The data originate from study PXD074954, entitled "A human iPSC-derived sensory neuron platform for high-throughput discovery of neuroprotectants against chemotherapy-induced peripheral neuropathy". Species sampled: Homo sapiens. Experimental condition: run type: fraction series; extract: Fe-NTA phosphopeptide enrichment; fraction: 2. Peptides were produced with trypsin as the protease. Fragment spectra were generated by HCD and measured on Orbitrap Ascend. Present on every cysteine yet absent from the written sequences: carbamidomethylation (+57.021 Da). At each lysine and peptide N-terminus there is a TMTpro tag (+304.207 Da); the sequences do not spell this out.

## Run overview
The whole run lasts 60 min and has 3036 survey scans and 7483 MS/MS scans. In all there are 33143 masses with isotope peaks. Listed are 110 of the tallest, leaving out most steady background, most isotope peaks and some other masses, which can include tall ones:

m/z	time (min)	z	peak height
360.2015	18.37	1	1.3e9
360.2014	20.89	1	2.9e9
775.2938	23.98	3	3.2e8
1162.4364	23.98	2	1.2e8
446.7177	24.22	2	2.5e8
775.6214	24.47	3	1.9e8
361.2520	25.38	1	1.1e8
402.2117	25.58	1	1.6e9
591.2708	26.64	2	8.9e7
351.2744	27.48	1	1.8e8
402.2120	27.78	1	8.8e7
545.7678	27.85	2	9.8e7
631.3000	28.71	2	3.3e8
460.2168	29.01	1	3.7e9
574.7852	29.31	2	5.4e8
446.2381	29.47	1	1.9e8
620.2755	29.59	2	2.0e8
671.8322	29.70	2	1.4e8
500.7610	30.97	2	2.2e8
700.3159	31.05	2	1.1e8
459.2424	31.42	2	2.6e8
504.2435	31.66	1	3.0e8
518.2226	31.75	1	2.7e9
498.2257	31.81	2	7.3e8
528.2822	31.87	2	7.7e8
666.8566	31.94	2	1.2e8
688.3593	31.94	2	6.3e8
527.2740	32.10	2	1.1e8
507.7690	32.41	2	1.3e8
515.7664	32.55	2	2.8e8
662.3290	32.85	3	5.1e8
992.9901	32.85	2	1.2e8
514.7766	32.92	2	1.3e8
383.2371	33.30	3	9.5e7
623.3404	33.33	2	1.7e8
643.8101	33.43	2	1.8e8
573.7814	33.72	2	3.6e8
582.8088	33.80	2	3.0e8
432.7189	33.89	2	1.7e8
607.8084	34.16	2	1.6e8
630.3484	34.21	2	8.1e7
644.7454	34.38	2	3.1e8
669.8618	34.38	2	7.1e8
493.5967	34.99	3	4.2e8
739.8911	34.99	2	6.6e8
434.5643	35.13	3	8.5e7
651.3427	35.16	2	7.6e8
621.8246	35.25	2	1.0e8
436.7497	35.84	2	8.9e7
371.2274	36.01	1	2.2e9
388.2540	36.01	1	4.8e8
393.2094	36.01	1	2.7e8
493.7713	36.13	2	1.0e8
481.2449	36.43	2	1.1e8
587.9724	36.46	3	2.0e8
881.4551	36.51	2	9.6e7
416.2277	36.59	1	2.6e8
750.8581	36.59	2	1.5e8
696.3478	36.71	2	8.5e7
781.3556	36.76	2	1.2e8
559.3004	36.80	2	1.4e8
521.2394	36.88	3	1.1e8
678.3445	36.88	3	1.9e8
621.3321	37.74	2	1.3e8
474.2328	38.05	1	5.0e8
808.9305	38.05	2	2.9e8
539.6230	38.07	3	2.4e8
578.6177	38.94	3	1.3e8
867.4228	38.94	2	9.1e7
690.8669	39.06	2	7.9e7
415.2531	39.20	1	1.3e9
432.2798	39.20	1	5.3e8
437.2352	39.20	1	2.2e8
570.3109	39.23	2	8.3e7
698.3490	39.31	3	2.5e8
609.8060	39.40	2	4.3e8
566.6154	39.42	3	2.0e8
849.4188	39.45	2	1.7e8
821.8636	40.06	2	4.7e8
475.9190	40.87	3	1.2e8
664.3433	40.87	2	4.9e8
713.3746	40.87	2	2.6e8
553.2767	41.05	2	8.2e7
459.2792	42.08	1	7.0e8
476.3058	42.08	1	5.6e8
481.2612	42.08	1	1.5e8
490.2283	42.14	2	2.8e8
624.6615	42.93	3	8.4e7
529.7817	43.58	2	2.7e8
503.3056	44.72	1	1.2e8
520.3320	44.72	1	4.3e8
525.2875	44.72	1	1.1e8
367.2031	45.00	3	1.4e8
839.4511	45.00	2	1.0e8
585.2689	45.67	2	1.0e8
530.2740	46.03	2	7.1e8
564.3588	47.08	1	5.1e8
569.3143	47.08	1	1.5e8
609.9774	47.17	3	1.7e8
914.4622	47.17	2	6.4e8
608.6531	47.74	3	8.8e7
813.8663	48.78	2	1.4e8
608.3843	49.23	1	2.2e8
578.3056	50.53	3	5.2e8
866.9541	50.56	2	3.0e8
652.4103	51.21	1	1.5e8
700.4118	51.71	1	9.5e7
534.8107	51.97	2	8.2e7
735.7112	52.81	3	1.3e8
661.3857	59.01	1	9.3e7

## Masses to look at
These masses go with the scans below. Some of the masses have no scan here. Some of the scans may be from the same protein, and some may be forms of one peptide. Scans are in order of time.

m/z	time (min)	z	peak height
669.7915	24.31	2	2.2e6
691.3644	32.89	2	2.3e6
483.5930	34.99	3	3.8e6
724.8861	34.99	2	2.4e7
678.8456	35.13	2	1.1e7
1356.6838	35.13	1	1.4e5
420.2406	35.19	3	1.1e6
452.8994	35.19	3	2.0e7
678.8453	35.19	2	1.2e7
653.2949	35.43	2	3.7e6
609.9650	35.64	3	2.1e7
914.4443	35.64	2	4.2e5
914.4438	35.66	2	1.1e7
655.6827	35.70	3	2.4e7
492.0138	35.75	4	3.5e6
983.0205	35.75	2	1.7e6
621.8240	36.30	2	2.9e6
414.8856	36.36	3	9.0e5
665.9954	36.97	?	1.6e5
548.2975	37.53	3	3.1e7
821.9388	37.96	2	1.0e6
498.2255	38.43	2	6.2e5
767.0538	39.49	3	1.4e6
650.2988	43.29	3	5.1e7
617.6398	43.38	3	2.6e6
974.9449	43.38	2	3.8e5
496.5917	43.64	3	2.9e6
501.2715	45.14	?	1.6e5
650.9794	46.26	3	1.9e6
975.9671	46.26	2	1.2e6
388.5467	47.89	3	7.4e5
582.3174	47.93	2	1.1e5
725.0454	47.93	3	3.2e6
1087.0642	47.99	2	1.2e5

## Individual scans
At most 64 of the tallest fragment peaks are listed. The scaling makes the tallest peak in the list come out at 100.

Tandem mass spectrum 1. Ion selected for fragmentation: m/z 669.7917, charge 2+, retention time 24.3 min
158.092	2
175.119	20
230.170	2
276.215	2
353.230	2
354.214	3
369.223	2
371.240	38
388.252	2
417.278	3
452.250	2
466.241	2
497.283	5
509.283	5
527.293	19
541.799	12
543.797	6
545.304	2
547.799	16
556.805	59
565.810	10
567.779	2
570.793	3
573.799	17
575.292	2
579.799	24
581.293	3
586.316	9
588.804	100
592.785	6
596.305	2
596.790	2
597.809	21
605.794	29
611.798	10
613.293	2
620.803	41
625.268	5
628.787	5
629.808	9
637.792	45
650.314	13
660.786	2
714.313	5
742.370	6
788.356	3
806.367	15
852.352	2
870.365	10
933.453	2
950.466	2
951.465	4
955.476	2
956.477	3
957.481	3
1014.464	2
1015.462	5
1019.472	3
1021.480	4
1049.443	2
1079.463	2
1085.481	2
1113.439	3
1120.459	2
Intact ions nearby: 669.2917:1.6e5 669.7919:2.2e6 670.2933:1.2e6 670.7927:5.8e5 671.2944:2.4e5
Matched peaks: y1 = 175.12 | y3 = 371.24 | y5 = 625.27 | b1 = 452.25 | b3 = 714.31 | y1-NH3 = 158.09 | y3-H2O = 353.23 | y3-NH3 = 354.21 | y5-H3PO4 = 527.29 | b3-CH4SO = 650.31 | b5-H3PO4 = 870.37 | p-H3PO4²⁺ = 620.80 | p-CH4SO²⁺ = 637.79 | p-H2O²⁺ = 660.79
Candidate: M(ox)M(ox)DSS(ph)PVR
Match confidence: 0.95
Alternatives: M(ox)M(ox)DS(ph)SPVR (0.05)
The fragments leave the site open.
From: Tyrosine-protein phosphatase non-receptor type 21 (PTPN21, Q16825)

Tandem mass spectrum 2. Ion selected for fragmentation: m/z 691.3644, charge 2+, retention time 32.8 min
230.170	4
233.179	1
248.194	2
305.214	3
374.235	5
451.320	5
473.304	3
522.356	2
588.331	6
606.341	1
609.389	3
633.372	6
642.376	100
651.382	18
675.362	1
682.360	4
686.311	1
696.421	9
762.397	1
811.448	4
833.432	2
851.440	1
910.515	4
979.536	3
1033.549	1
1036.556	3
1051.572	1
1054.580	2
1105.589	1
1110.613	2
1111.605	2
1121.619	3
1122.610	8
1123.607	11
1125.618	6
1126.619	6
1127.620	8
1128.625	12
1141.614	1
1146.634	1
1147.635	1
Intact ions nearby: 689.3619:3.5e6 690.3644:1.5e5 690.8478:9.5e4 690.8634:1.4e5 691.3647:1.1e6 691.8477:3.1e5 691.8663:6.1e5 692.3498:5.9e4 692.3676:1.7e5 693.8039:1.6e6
Matched peaks: y1 = 451.32 | y2 = 522.36 | y3 = 609.39 | y4 = 696.42 | y5 = 811.45 | y6 = 910.52 | b3 = 686.31 | b2-H3PO4 = 473.30 | b3-H3PO4 = 588.33 | b4-H3PO4 = 675.36 | b5-H3PO4 = 762.40 | b6-H3PO4 = 833.43 | p-H3PO4²⁺ = 642.38 | p-H2O²⁺ = 682.36 | intact tag = 305.21
Candidate: S(ph)VDSSAK
Match confidence: 0.99
From: NK-tumor recognition protein (NKTR, P30414)

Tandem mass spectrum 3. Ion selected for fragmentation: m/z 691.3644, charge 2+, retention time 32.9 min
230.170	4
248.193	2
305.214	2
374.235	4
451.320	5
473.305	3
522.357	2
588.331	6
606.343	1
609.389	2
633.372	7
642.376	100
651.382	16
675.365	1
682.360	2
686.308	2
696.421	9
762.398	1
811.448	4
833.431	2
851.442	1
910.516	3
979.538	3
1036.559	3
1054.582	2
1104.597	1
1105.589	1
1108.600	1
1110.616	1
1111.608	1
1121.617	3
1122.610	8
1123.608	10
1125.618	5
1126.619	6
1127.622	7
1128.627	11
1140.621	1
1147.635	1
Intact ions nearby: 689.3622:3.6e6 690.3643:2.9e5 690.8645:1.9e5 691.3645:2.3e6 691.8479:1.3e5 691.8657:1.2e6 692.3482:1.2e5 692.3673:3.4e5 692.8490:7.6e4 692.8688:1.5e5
The same precursor as scan 2 and at about the same time. Shared peaks include that scan's b3, y1, y2, y3, y4, y5 and y6.
Matched peaks: y1 = 451.32 | y2 = 522.36 | y3 = 609.39 | y4 = 696.42 | y5 = 811.45 | y6 = 910.52 | b3 = 686.31 | b2-H3PO4 = 473.31 | b3-H3PO4 = 588.33 | b4-H3PO4 = 675.37 | b5-H3PO4 = 762.40 | b6-H3PO4 = 833.43 | p-H3PO4²⁺ = 642.38 | p-H2O²⁺ = 682.36 | intact tag = 305.21
Candidate: S(ph)VDSSAK
Match confidence: 0.99
From: NK-tumor recognition protein (NKTR, P30414)

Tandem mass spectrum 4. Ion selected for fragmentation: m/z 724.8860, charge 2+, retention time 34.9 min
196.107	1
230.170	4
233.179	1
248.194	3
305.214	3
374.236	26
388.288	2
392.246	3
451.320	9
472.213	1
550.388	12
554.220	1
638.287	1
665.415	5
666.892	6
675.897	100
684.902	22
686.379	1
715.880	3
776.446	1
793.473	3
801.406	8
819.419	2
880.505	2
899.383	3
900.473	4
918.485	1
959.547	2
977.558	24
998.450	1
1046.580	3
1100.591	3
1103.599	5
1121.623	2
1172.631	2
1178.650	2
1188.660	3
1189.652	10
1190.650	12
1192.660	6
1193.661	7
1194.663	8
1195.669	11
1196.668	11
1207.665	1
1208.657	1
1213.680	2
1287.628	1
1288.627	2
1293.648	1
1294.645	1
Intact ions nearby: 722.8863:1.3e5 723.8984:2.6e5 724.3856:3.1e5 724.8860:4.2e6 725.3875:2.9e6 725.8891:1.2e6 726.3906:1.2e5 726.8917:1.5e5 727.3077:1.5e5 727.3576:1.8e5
Matched peaks: y1 = 451.32 | y2 = 550.39 | y3 = 665.42 | y4 = 793.47 | y5 = 880.51 | y6 = 977.56 | b1 = 472.21 | b5 = 899.38 | b6 = 998.45 | y4-NH3 = 776.45 | y6-H2O = 959.55 | b3-H2O = 638.29 | b4-H3PO4 = 686.38 | b5-H3PO4 = 801.41 | b6-H3PO4 = 900.47 | p-H3PO4²⁺ = 675.90 | p-H2O²⁺ = 715.88 | intact tag = 305.21
Candidate: S(ph)PSQDVK
Match confidence: 0.99
From: Zinc finger MIZ domain-containing protein 1 (ZMIZ1, Q9ULJ6) (or a close relative)

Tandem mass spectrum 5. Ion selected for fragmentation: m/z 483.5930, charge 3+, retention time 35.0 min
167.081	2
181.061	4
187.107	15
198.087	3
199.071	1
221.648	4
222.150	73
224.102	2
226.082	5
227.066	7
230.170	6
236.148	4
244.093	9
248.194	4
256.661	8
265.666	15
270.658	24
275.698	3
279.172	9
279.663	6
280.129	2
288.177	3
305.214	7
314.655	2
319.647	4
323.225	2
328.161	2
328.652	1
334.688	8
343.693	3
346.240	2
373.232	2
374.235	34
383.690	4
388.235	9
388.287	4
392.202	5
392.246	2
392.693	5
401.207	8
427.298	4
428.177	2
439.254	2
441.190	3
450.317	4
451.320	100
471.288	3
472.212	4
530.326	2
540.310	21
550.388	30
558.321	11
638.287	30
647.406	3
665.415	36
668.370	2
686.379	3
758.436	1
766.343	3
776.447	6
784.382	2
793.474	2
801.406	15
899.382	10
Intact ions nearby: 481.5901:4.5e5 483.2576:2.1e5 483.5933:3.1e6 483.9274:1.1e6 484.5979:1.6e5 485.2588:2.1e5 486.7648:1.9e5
The same neutral mass as scan 4, in a different charge state and at about the same time. Shared peaks include that scan's b1, b5, y1, y2, y3 and y4.
Matched peaks: y1 = 451.32 | y2 = 550.39 | y2²⁺ = 275.70 | y3 = 665.42 | y4 = 793.47 | b1 = 472.21 | b5 = 899.38 | y3-H2O = 647.41 | y4-NH3 = 776.45 | y4-H2O²⁺ = 388.24 | b2-H3PO4 = 471.29 | b3-H3PO4 = 558.32 | b3-H2O = 638.29 | b4-H3PO4 = 686.38 | b4-H2O = 766.34 | b5-H3PO4 = 801.41 | internal-QD = 244.09 | internal-PSQD = 428.18 | intact tag = 305.21
Candidate: S(ph)PSQDVK
Match confidence: 0.99
From: Zinc finger MIZ domain-containing protein 1 (ZMIZ1, Q9ULJ6) (or a close relative)

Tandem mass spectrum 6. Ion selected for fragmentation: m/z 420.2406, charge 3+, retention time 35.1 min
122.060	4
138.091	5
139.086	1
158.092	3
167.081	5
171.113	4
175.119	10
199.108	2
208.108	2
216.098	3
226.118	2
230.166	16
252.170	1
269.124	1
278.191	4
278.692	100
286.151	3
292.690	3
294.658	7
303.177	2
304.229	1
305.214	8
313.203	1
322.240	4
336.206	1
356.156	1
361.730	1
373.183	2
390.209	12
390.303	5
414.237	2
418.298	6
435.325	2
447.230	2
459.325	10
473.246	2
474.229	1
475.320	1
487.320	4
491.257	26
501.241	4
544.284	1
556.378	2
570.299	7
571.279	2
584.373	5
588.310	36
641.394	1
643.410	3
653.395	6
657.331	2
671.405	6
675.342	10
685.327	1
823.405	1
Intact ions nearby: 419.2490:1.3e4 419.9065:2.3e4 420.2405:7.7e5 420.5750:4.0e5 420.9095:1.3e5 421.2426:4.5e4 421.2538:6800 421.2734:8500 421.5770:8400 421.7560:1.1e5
Matched peaks: y1 = 175.12 | y2 = 303.18 | y3 = 390.21 | y4 = 491.26 | y5 = 588.31 | y5²⁺ = 294.66 | y6 = 675.34 | b1 = 418.30 | b2 = 487.32 | b3 = 584.37 | b4 = 671.41 | y1-NH3 = 158.09 | y2-NH3 = 286.15 | y3-NH3 = 373.18 | y4-H2O = 473.25 | y4-NH3 = 474.23 | y5-H2O = 570.30 | y5-NH3 = 571.28 | y6-H2O = 657.33 | y8-H2O = 823.41 | b4-H2O = 653.40 | a1 = 390.30 | a2 = 459.33 | a3 = 556.38 | a4 = 643.41 | p-H2O³⁺ = 414.24 | internal-S(-h2o)P-CO = 139.09 | internal-S(-h2o)P = 167.08 | internal-PT-CO = 171.11 | internal-PT = 199.11 | internal-SQ = 216.10 | intact tag = 305.21
Candidate: LS(-h2o)PSPTSQR
Match confidence: 0.90
From: Prelamin-A/C (LMNA, P02545)

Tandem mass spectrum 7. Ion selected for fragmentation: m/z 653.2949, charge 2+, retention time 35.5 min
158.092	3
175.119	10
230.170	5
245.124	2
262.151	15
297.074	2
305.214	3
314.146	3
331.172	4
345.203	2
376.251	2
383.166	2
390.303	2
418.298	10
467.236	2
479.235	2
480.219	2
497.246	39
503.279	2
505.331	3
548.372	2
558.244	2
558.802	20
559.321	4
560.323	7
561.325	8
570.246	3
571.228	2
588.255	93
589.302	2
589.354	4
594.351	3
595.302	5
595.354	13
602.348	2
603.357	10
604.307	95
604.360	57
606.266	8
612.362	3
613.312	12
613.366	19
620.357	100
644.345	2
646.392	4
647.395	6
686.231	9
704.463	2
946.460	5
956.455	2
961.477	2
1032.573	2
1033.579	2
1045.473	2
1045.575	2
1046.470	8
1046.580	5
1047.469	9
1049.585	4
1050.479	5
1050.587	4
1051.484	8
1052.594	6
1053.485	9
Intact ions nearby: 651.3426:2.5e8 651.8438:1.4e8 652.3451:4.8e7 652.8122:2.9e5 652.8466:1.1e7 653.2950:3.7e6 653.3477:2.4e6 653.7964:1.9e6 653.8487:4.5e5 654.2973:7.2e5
Matched peaks: y1 = 175.12 | y2 = 262.15 | y5 = 686.23 | b1 = 418.30 | b2 = 505.33 | b3 = 620.36 | y1-NH3 = 158.09 | y2-NH3 = 245.12 | y3-H3PO4 = 331.17 | y5-H3PO4 = 588.26 | b3-H2O = 602.35 | b6-H3PO4 = 946.46 | a1 = 390.30 | p-H3PO4²⁺ = 604.31 | intact tag = 305.21
Candidate: LSDPCS(ph)SR
Match confidence: 0.99
From: NK-tumor recognition protein (NKTR, P30414)

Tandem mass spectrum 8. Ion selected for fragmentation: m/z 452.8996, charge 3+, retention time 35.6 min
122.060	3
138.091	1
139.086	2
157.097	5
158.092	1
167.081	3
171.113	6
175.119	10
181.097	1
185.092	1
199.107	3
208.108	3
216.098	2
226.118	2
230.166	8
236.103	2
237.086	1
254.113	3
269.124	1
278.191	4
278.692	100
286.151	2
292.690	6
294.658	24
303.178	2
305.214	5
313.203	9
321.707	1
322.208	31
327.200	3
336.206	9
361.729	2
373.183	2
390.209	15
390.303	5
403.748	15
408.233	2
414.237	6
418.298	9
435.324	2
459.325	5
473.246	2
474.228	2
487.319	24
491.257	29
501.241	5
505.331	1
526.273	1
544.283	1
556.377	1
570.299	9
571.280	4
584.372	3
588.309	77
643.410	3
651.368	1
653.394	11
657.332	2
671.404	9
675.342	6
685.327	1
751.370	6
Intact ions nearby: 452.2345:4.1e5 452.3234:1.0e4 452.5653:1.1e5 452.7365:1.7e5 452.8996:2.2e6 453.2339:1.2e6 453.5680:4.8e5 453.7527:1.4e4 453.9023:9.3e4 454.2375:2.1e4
Compared with scan 6, the neutral mass is about 97.98 Da heavier. The peaks in common include scan 6's b1, y1, y2, y3, y4, y5, y5²⁺ and y6.
Matched peaks: y1 = 175.12 | y2 = 303.18 | y3 = 390.21 | y4 = 491.26 | y5 = 588.31 | y5²⁺ = 294.66 | y6 = 675.34 | b1 = 418.30 | y1-NH3 = 158.09 | y2-NH3 = 286.15 | y3-NH3 = 373.18 | y4-H2O = 473.25 | y4-NH3 = 474.23 | y5-H2O = 570.30 | y5-NH3 = 571.28 | y6-H2O = 657.33 | b2-H3PO4 = 487.32 | b3-H3PO4 = 584.37 | b4-H3PO4 = 671.40 | b4-H2O = 751.37 | a1 = 390.30 | internal-PS-CO = 157.10 | internal-PS-H2O = 167.08 | internal-PT-CO = 171.11 | internal-PT-H2O = 181.10 | internal-PS = 185.09 | internal-PT = 199.11 | internal-SQ = 216.10 | intact tag = 305.21
Candidate: LS(ph)PSPTSQR
Match confidence: 0.98
From: Prelamin-A/C (LMNA, P02545)

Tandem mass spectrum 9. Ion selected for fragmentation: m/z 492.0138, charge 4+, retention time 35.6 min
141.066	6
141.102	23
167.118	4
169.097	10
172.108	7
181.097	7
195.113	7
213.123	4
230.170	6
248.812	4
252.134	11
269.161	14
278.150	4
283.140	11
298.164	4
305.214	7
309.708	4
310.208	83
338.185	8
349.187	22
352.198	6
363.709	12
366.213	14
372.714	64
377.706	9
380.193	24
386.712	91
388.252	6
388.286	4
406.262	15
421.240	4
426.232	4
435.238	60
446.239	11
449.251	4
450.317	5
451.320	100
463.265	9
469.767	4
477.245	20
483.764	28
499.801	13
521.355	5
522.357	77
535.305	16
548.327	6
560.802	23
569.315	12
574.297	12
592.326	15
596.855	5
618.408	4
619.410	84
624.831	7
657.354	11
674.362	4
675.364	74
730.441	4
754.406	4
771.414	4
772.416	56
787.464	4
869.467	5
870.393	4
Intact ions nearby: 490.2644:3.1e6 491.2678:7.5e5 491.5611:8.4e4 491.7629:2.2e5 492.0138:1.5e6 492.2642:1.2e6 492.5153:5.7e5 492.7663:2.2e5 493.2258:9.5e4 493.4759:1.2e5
Matched peaks: y1 = 451.32 | y2 = 522.36 | y3 = 619.41 | y3²⁺ = 310.21 | y7²⁺ = 499.80 | y8²⁺ = 548.33 | y9²⁺ = 596.86 | b1 = 406.26 | b2 = 535.31 | b3 = 592.33 | b5 = 870.39 | y4-NH3 = 730.44 | y5-NH3 = 787.46 | b4-H3PO4 = 675.36 | b5-H3PO4 = 772.42 | b6-H3PO4 = 869.47 | internal-PA-CO = 141.10 | internal-PP-CO = 167.12 | internal-PA = 169.10 | internal-PP = 195.11 | internal-PPG = 252.13 | internal-PGQ = 283.14 | internal-PPPG = 349.19 | internal-PPGQ = 380.19 | internal-PPPPG = 446.24 | internal-PPPGQ = 477.25 | internal-PPPPGQ = 574.30 | intact tag = 305.21
Candidate: TEGT(ph)PPPPGQPAK
Match confidence: 0.99
From: Probable E3 ubiquitin-protein ligase HECTD4 (HECTD4, Q9Y4D8)

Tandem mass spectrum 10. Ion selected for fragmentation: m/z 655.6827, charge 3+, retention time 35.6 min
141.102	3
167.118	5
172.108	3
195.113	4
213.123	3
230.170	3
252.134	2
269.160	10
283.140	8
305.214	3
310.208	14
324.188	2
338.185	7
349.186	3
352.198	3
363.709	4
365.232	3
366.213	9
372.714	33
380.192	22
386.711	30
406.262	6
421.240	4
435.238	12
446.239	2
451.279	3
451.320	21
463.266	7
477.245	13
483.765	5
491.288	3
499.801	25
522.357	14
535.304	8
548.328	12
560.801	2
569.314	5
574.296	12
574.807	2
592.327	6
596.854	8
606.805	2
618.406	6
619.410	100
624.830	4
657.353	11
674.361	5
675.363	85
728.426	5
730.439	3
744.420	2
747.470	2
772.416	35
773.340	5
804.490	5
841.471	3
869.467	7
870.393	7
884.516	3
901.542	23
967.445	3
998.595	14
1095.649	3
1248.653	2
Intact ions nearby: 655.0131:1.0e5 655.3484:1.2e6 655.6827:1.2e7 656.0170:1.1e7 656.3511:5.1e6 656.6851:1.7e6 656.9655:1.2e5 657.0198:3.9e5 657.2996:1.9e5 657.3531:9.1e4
Same neutral mass as scan 9, at another charge and at about the same time. Recurring here: that scan's b5, y1, y2, y3, y3²⁺, y7²⁺, y8²⁺ and y9²⁺.
Matched peaks: y1 = 451.32 | y2 = 522.36 | y3 = 619.41 | y3²⁺ = 310.21 | y4 = 747.47 | y5 = 804.49 | y6 = 901.54 | y6²⁺ = 451.28 | y7 = 998.60 | y7²⁺ = 499.80 | y8 = 1095.65 | y8²⁺ = 548.33 | y9²⁺ = 596.85 | b1 = 406.26 | b2 = 535.30 | b3 = 592.33 | b4 = 773.34 | b5 = 870.39 | b6 = 967.45 | y4-NH3 = 730.44 | y6-NH3 = 884.52 | y7-NH3²⁺ = 491.29 | b4-H3PO4 = 675.36 | b5-H3PO4 = 772.42 | b6-H3PO4 = 869.47 | b10-H3PO4 = 1248.65 | internal-PP-CO = 167.12 | internal-PP = 195.11 | internal-PPG = 252.13 | internal-PGQ = 283.14 | internal-PPPG = 349.19 | internal-PPGQ = 380.19 | internal-PPPPG = 446.24 | internal-PPPGQ = 477.25 | internal-PPPPGQ = 574.30 | intact tag = 305.21
Candidate: TEGT(ph)PPPPGQPAK
Match confidence: 0.99
From: Probable E3 ubiquitin-protein ligase HECTD4 (HECTD4, Q9Y4D8)

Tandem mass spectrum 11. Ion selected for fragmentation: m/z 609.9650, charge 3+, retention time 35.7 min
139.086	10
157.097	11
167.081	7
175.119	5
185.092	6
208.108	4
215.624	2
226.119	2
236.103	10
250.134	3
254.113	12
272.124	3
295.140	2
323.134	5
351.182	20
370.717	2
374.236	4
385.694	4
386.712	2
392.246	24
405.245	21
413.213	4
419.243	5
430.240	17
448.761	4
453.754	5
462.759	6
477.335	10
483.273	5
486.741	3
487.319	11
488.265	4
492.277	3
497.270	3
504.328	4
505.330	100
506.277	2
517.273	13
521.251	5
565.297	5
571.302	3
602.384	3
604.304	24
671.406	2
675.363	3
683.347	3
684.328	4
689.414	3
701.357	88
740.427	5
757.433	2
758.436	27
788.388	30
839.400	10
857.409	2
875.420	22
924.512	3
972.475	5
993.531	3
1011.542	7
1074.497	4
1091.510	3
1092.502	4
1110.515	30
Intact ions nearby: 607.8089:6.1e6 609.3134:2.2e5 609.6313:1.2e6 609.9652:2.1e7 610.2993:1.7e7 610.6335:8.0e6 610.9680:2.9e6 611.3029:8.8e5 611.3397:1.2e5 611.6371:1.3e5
Matched peaks: y1 = 175.12 | y4 = 430.24 | y4²⁺ = 215.62 | y5 = 517.27 | y6 = 604.30 | y7 = 701.36 | y7²⁺ = 351.18 | y8 = 788.39 | y9 = 875.42 | y10 = 972.48 | y10²⁺ = 486.74 | b1 = 392.25 | b2 = 505.33 | b3 = 602.38 | b4 = 689.41 | y4-NH3 = 413.21 | y5-H2O²⁺ = 250.13 | y7-H2O = 683.35 | y7-NH3 = 684.33 | y8-H2O²⁺ = 385.69 | y9-H2O = 857.41 | y11-H3PO4²⁺ = 521.25 | b2-H2O = 487.32 | b4-H2O = 671.41 | b5-H3PO4 = 758.44 | a2 = 477.34 | internal-PS-CO = 157.10 | internal-PS-H2O = 167.08 | internal-PS = 185.09 | internal-PSS-H2O = 254.11 | internal-PSS = 272.12
Candidate: SLPSS(ph)PSSPSSPASR
Match confidence: 0.99
From: Synphilin-1 (SNCAIP, Q9Y6H5)

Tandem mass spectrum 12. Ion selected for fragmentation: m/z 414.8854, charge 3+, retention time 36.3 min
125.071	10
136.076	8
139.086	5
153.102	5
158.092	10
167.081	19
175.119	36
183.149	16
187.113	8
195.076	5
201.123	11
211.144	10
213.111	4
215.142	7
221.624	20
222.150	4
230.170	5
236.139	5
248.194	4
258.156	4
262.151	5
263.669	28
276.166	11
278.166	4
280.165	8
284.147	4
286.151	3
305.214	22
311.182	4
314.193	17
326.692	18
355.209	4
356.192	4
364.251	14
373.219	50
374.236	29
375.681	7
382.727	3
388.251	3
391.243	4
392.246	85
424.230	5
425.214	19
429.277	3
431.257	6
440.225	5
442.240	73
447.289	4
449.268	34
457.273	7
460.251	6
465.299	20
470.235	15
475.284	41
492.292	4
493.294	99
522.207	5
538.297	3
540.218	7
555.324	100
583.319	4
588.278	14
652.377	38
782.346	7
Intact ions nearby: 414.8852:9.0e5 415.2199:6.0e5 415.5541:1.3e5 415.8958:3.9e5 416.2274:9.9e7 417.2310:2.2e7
Matched peaks: y1 = 175.12 | y2 = 276.17 | y3 = 373.22 | y3²⁺ = 187.11 | y4 = 540.22 | y6²⁺ = 375.68 | b1 = 392.25 | b2 = 493.29 | y1-NH3 = 158.09 | y2-H2O = 258.16 | y3-H2O = 355.21 | y3-NH3 = 356.19 | y4-H3PO4 = 442.24 | y4-H2O = 522.21 | y4-H3PO4²⁺ = 221.62 | y5-H3PO4 = 555.32 | y5-H3PO4²⁺ = 278.17 | y6-H3PO4 = 652.38 | y6-H3PO4²⁺ = 326.69 | b2-H2O = 475.28 | a1 = 364.25 | a2 = 465.30 | internal-PL-CO = 183.15 | internal-PL = 211.14 | intact tag = 305.21
Candidate: STPLS(ph)PTR
Match confidence: 0.99
From: Prelamin-A/C (LMNA, P02545)

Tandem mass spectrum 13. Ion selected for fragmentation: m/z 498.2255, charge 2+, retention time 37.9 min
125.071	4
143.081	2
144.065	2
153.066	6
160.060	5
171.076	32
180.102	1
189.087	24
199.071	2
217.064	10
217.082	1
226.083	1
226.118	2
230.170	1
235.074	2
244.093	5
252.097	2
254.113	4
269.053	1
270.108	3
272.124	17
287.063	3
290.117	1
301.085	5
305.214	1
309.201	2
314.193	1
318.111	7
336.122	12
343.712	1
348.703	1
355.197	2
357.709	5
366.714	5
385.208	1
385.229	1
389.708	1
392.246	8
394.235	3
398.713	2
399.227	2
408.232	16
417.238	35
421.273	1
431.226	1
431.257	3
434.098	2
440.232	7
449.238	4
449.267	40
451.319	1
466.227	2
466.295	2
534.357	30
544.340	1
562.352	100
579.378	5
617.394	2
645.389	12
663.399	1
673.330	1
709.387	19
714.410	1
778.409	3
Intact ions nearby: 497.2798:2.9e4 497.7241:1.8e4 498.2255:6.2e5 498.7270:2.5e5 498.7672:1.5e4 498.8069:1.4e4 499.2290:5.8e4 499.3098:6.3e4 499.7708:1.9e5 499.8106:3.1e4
Matched peaks: none made
Candidate: unidentified

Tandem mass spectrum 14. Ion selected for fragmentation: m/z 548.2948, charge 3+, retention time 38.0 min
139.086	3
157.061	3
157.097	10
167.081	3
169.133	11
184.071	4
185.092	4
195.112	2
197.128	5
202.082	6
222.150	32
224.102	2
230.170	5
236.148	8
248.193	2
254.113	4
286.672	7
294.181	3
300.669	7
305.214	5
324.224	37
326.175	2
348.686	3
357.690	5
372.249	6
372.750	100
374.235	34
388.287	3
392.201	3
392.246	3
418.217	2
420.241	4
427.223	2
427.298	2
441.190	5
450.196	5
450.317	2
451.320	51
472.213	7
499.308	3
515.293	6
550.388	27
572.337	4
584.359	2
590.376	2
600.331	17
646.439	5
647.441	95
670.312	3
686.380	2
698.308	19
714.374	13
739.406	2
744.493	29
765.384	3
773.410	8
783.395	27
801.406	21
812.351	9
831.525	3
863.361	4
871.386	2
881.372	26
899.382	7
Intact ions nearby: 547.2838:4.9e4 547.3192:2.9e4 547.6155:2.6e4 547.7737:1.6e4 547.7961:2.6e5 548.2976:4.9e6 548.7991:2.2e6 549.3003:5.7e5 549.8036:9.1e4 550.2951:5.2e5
Matched peaks: y1 = 451.32 | y2 = 550.39 | y3 = 647.44 | y3²⁺ = 324.22 | y4 = 744.49 | y4²⁺ = 372.75 | y5 = 831.53 | b1 = 472.21 | b3 = 698.31 | b4 = 812.35 | b5 = 899.38 | b3-H3PO4 = 600.33 | b4-H3PO4 = 714.37 | b5-H3PO4 = 801.41 | b5-H2O = 881.37 | a3 = 670.31 | a5 = 871.39 | internal-SP-CO = 157.10 | internal-SP-H2O = 167.08 | internal-PV-CO = 169.13 | internal-NS-H2O = 184.07 | internal-SP = 185.09 | internal-PP = 195.11 | internal-PV = 197.13 | internal-NS = 202.08 | internal-PPV = 294.18 | intact tag = 305.21
Candidate: S(ph)PENSPPVK
Match confidence: 0.99
From: Protein Shroom3 (SHROOM3, Q8TF72)

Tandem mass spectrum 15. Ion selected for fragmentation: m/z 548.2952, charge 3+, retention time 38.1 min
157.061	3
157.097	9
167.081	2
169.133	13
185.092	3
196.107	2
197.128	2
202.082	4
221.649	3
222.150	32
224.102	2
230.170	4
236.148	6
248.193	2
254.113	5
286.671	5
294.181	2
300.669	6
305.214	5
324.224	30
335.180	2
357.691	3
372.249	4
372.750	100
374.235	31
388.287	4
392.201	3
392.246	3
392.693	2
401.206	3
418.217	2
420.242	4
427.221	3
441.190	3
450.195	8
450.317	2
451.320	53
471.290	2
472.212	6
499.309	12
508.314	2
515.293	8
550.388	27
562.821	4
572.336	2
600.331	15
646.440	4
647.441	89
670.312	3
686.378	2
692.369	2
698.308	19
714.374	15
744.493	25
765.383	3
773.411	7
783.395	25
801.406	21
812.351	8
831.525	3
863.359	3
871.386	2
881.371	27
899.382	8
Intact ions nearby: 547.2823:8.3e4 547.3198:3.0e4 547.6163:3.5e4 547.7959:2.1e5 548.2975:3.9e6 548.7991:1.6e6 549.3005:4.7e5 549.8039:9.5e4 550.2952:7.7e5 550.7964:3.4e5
The same precursor as scan 14 and at about the same time. The peaks in common include that scan's b5, y1, y2, y3, y3²⁺, y4, y4²⁺ and y5.
Matched peaks: y1 = 451.32 | y2 = 550.39 | y3 = 647.44 | y3²⁺ = 324.22 | y4 = 744.49 | y4²⁺ = 372.75 | y5 = 831.53 | b1 = 472.21 | b3 = 698.31 | b4 = 812.35 | b5 = 899.38 | b2-H3PO4 = 471.29 | b3-H3PO4 = 600.33 | b4-H3PO4 = 714.37 | b5-H3PO4 = 801.41 | b5-H2O = 881.37 | a3 = 670.31 | a5 = 871.39 | internal-SP-CO = 157.10 | internal-SP-H2O = 167.08 | internal-PV-CO = 169.13 | internal-SP = 185.09 | internal-PV = 197.13 | internal-NS = 202.08 | internal-PPV = 294.18 | intact tag = 305.21
Candidate: S(ph)PENSPPVK
Match confidence: 0.99
From: Protein Shroom3 (SHROOM3, Q8TF72)

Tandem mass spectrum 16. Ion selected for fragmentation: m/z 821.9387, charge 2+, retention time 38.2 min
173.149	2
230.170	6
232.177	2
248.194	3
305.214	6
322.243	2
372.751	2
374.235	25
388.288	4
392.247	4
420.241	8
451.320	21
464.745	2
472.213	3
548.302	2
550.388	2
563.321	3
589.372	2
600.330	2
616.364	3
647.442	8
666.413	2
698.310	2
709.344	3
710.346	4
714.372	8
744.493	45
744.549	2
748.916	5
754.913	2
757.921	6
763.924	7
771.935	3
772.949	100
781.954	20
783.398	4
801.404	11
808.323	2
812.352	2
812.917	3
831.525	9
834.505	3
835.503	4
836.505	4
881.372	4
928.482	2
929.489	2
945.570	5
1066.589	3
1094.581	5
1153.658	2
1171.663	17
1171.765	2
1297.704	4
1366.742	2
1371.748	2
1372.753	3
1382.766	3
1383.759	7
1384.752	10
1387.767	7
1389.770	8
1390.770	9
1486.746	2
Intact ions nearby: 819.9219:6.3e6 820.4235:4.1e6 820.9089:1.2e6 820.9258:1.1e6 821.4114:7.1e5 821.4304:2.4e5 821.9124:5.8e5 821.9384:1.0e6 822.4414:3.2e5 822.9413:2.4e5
Same neutral mass as scan 14, at another charge and at about the same time. Shared peaks include scan 14's b3, b4, y1, y2, y3, y4, y4²⁺ and y5.
Matched peaks: y1 = 451.32 | y2 = 550.39 | y3 = 647.44 | y4 = 744.49 | y4²⁺ = 372.75 | y5 = 831.53 | y6 = 945.57 | y8 = 1171.66 | b1 = 472.21 | b3 = 698.31 | b4 = 812.35 | y8-H2O = 1153.66 | b3-H3PO4 = 600.33 | b4-H3PO4 = 714.37 | b5-H3PO4 = 801.40 | b5-H2O = 881.37 | b8-H3PO4 = 1094.58 | p-H3PO4²⁺ = 772.95 | intact tag = 305.21
Candidate: S(ph)PENSPPVK
Match confidence: 0.99
From: Protein Shroom3 (SHROOM3, Q8TF72)

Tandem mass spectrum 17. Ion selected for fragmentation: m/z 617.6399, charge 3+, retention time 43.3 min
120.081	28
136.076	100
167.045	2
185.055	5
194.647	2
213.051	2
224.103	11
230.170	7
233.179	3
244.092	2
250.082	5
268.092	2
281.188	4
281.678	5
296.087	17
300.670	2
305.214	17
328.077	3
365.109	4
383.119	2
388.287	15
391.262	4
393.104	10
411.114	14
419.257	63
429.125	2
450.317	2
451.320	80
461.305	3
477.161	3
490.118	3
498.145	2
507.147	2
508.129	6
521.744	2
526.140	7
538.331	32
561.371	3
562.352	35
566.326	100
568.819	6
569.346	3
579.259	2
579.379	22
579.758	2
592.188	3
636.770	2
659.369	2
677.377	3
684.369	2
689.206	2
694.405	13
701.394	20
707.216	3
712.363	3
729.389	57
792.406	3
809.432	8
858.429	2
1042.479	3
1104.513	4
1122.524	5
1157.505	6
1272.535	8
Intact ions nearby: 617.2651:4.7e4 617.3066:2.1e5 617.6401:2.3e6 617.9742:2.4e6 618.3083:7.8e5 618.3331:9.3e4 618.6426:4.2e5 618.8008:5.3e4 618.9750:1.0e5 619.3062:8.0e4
Matched peaks: y1 = 451.32 | y2 = 579.38 | y3 = 694.41 | y4 = 809.43 | y7 = 1122.52 | b1 = 419.26 | b2 = 566.33 | b3 = 729.39 | b4 = 858.43 | b6 = 1042.48 | b7 = 1157.51 | b8 = 1272.54 | y2-H2O = 561.37 | y2-NH3 = 562.35 | y2-NH3²⁺ = 281.68 | y3-NH3 = 677.38 | y4-NH3 = 792.41 | y7-H2O = 1104.51 | b3-NH3 = 712.36 | a1 = 391.26 | a2 = 538.33 | a3 = 701.39 | internal-S(-h2o)D-H2O = 167.05 | internal-S(-h2o)D = 185.06 | internal-DQ = 244.09 | internal-ES(-h2o)DD = 429.13 | internal-YES(-h2o)D = 477.16 | immonium F = 120.08 | immonium Y = 136.08 | intact tag = 305.21
Candidate: NFYES(-h2o)DDDQK
Match confidence: 0.85
From: AP-3 complex subunit beta-1 (AP3B1, O00203)

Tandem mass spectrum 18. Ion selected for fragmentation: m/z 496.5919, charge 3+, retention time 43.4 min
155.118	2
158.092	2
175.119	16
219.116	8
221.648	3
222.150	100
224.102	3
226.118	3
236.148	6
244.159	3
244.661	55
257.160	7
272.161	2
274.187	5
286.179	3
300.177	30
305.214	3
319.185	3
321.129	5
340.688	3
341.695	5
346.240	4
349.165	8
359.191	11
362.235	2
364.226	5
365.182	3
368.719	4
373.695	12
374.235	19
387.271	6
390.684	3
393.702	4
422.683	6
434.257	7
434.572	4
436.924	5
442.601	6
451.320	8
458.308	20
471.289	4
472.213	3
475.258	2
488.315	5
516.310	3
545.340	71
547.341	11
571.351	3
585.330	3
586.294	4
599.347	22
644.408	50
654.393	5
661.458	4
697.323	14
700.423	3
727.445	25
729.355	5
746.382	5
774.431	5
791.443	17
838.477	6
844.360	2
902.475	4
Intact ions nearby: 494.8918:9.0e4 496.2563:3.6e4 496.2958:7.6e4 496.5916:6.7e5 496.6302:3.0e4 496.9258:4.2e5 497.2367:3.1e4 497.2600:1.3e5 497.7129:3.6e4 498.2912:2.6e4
Matched peaks: y1 = 175.12 | y2 = 274.19 | y3 = 387.27 | y4 = 458.31 | y5 = 545.34 | y6 = 644.41 | y7 = 791.44 | b1 = 472.21 | b3 = 697.32 | b4 = 844.36 | y1-NH3 = 158.09 | y2-NH3 = 257.16 | y7-CH4SO = 727.45 | y8-NH3 = 902.48 | b2-H3PO4 = 471.29 | b3-H3PO4 = 599.35 | b4-H3PO4 = 746.38 | p-CH4SO³⁺ = 475.26 | internal-SAI = 272.16 | intact tag = 305.21
Candidate: S(ph)PQM(ox)VSAIVR
Match confidence: 0.99
From: Catenin beta-1 (CTNNB1, P35222)

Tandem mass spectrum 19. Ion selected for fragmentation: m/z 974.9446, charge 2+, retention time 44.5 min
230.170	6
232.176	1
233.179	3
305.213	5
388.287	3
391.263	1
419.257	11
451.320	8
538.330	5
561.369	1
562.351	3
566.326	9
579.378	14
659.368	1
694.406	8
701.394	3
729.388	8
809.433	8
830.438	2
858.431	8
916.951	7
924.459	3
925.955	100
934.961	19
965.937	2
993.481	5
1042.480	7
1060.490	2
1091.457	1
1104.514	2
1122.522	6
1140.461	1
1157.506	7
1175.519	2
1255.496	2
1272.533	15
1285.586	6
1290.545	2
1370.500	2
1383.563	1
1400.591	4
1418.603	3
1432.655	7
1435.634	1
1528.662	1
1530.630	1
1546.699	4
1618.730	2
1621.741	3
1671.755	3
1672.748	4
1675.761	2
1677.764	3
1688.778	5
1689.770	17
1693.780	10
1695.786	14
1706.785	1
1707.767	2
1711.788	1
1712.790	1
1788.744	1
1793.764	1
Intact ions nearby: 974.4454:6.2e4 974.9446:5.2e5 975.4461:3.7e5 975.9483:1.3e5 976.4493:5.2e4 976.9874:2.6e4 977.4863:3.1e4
Against scan 17, the neutral mass is about 97.98 Da heavier. Shared peaks include that scan's b1, b2, b3, b4, y1, y2, y3 and y4. Shifted by that mass: scan 17's b6 to 1140.46, b8 to 1370.50.
Matched peaks: y1 = 451.32 | y2 = 579.38 | y3 = 694.41 | y4 = 809.43 | y5 = 924.46 | y6 = 1091.46 | y8 = 1383.56 | y9 = 1530.63 | b1 = 419.26 | b2 = 566.33 | b3 = 729.39 | b4 = 858.43 | b6 = 1140.46 | b8 = 1370.50 | y2-H2O = 561.37 | y2-NH3 = 562.35 | y6-H3PO4 = 993.48 | y7-H3PO4 = 1122.52 | y8-H3PO4 = 1285.59 | y9-H3PO4 = 1432.66 | b6-H3PO4 = 1042.48 | b7-H3PO4 = 1157.51 | b8-H3PO4 = 1272.53 | b9-H3PO4 = 1400.59 | a1 = 391.26 | a2 = 538.33 | a3 = 701.39 | a4 = 830.44 | p-H3PO4²⁺ = 925.96 | p-H2O²⁺ = 965.94 | intact tag = 305.21
Candidate: NFYES(ph)DDDQK
Match confidence: 0.99
From: AP-3 complex subunit beta-1 (AP3B1, O00203)

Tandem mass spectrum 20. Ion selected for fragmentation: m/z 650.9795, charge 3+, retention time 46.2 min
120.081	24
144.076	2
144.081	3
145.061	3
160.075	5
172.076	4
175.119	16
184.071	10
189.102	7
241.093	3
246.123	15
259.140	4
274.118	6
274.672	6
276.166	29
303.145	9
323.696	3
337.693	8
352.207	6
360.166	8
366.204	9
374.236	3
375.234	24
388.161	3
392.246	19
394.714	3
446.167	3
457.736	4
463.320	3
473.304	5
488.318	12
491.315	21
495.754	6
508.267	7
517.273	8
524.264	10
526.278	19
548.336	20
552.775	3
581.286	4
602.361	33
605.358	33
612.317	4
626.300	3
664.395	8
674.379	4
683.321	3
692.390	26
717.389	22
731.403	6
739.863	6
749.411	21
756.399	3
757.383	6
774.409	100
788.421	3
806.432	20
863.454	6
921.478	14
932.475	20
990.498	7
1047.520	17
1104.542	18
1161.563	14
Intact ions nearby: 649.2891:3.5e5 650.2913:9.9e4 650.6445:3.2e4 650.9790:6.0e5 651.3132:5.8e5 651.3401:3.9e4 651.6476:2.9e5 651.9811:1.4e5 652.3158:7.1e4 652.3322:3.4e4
Matched peaks: y1 = 175.12 | y2 = 276.17 | y3 = 375.23 | y4 = 488.32 | y5 = 602.36 | y6 = 717.39 | y7 = 774.41 | y8 = 921.48 | b1 = 392.25 | b2 = 491.32 | b3 = 548.34 | b4 = 605.36 | b5 = 692.39 | b6 = 749.41 | b7 = 806.43 | b8 = 863.45 | y2-NH3 = 259.14 | y7-H2O = 756.40 | y7-NH3 = 757.38 | y9-H3PO4 = 990.50 | y9-H3PO4²⁺ = 495.75 | y10-H3PO4 = 1047.52 | y10-H3PO4²⁺ = 524.26 | y11-H3PO4 = 1104.54 | y11-H3PO4²⁺ = 552.78 | y12-H3PO4 = 1161.56 | y12-H3PO4²⁺ = 581.29 | b2-H2O = 473.30 | b5-H2O = 674.38 | b6-H2O = 731.40 | b7-H2O = 788.42 | b9-H3PO4 = 932.48 | a2 = 463.32 | a5 = 664.40 | internal-GS = 145.06 | immonium F = 120.08
Candidate: SVGGSGGGS(ph)FGDNLVTR
Match confidence: 0.99
From: Prelamin-A/C (LMNA, P02545)

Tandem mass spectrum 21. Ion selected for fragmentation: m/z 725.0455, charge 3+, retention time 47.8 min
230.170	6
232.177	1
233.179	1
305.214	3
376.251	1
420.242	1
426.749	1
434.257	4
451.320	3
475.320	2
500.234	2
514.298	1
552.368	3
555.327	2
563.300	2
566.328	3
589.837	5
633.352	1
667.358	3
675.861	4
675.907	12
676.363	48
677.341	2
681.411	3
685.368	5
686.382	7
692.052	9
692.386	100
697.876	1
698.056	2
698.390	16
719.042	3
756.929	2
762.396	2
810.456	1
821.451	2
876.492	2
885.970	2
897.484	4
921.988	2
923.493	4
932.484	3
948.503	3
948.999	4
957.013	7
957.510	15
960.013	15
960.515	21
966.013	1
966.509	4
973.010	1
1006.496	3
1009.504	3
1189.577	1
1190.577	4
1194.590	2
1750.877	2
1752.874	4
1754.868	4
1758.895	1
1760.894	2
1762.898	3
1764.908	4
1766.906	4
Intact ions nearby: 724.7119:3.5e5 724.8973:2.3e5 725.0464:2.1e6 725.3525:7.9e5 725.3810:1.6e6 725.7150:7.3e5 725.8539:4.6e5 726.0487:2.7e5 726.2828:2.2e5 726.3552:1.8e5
Matched peaks: y1 = 451.32 | y2 = 552.37 | y3 = 681.41 | y4 = 810.46 | y5 = 897.48 | b1 = 434.26 | b2 = 563.30 | b3 = 677.34 | b4²⁺ = 555.33 | y6-H3PO4 = 966.51 | y8-H3PO4²⁺ = 756.93 | y9-H3PO4²⁺ = 821.45 | b5-H3PO4²⁺ = 589.84 | b6-H3PO4²⁺ = 633.35 | b7-H3PO4²⁺ = 697.88 | b8-H3PO4²⁺ = 762.40 | p-H3PO4³⁺ = 692.39 | p-H2O³⁺ = 719.04 | intact tag = 305.21
Candidate: EENKS(ph)SEETK
Match confidence: 0.99
From: Heterochromatin protein 1-binding protein 3 (HP1BP3, Q5SSJ5)

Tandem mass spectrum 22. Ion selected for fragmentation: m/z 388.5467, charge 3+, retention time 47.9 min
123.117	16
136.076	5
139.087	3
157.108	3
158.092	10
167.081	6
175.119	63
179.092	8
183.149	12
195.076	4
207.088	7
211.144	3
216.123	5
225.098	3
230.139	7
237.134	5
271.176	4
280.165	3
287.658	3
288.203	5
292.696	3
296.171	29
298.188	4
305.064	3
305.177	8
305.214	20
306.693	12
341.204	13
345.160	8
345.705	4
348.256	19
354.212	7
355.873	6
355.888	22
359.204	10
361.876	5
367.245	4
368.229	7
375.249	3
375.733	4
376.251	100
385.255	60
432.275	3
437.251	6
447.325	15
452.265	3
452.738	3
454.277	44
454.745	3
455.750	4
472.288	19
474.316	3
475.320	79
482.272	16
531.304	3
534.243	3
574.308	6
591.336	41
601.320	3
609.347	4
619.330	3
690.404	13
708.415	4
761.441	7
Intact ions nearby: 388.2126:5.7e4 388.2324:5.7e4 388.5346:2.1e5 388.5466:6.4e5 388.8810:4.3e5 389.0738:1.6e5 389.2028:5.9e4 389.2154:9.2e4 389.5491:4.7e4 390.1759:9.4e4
Matched peaks: y1 = 175.12 | y2 = 288.20 | y3 = 385.26 | y5²⁺ = 345.16 | b1 = 376.25 | b2 = 475.32 | b3²⁺ = 306.69 | y1-H2O = 157.11 | y1-NH3 = 158.09 | y2-NH3 = 271.18 | y3-H2O = 367.25 | y3-NH3 = 368.23 | y4-H3PO4 = 454.28 | y4-H2O = 534.24 | y5-H3PO4 = 591.34 | y5-H3PO4²⁺ = 296.17 | y6-H3PO4 = 690.40 | y6-H3PO4²⁺ = 345.71 | b4-H3PO4²⁺ = 341.20 | a1 = 348.26 | a2 = 447.33 | p-H3PO4³⁺ = 355.89 | internal-PI-CO = 183.15 | internal-PI = 211.14 | internal-VH = 237.13 | internal-HS(ph) = 305.06 | intact tag = 305.21
Candidate: AVHS(ph)PIR
Match confidence: 0.99
From: [F-actin]-monooxygenase MICAL3 (MICAL3, Q7RTP6)

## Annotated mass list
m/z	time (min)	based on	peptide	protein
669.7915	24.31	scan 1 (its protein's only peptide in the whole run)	M(ox)M(ox)DSS(ph)PVR (site uncertain)	PTPN21 (rests on one peptide)
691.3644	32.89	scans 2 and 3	S(ph)VDSSAK	NKTR
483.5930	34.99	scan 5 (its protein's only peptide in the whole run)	S(ph)PSQDVK	ZMIZ1 (or a close relative) (rests on one peptide)
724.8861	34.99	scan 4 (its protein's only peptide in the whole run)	S(ph)PSQDVK	ZMIZ1 (or a close relative) (rests on one peptide)
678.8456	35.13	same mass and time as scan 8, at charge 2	LS(ph)PSPTSQR	LMNA
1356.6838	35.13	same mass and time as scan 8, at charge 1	LS(ph)PSPTSQR	LMNA
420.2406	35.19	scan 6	LS(-h2o)PSPTSQR	LMNA
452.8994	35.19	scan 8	LS(ph)PSPTSQR	LMNA
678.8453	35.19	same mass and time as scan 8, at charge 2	LS(ph)PSPTSQR	LMNA
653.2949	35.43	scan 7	LSDPCS(ph)SR	NKTR
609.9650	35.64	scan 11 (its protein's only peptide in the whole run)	SLPSS(ph)PSSPSSPASR	SNCAIP (rests on one peptide)
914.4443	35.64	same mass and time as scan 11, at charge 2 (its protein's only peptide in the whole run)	SLPSS(ph)PSSPSSPASR	SNCAIP (rests on one peptide)
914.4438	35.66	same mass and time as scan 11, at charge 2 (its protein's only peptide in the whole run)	SLPSS(ph)PSSPSSPASR	SNCAIP (rests on one peptide)
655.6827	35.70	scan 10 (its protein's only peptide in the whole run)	TEGT(ph)PPPPGQPAK	HECTD4 (rests on one peptide)
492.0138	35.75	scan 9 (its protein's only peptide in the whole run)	TEGT(ph)PPPPGQPAK	HECTD4 (rests on one peptide)
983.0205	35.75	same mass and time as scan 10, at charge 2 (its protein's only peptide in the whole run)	TEGT(ph)PPPPGQPAK	HECTD4 (rests on one peptide)
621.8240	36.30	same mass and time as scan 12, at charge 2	STPLS(ph)PTR	LMNA
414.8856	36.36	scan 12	STPLS(ph)PTR	LMNA
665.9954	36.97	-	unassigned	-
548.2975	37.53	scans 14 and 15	S(ph)PENSPPVK	SHROOM3
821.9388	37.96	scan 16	S(ph)PENSPPVK	SHROOM3
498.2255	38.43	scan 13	unassigned	-
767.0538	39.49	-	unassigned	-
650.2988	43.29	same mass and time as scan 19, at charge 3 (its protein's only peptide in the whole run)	NFYES(ph)DDDQK	AP3B1 (rests on one peptide)
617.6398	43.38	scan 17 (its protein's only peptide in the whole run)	NFYES(-h2o)DDDQK	AP3B1 (rests on one peptide)
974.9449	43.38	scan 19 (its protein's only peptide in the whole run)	NFYES(ph)DDDQK	AP3B1 (rests on one peptide)
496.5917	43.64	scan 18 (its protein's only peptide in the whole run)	S(ph)PQM(ox)VSAIVR	CTNNB1 (rests on one peptide)
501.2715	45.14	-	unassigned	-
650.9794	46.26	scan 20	SVGGSGGGS(ph)FGDNLVTR	LMNA
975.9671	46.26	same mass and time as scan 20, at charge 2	SVGGSGGGS(ph)FGDNLVTR	LMNA
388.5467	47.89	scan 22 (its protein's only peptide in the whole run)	AVHS(ph)PIR	MICAL3 (rests on one peptide)
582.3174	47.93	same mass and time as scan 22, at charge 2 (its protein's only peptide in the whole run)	AVHS(ph)PIR	MICAL3 (rests on one peptide)
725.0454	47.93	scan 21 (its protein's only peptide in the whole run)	EENKS(ph)SEETK	HP1BP3 (rests on one peptide)
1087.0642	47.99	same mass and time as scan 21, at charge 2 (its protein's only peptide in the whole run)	EENKS(ph)SEETK	HP1BP3 (rests on one peptide)

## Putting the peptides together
- Scans 2, 3 and 7: 2 peptides of NK-tumor recognition protein (NKTR, P30414). These scans cover residues 270-276 and 389-396 of its 1462 residues.
- Scans 6, 8, 12 and 20: 3 peptides of Prelamin-A/C (LMNA, P02545). These scans cover residues 18-25, 389-397 and 628-644 of its 664 residues.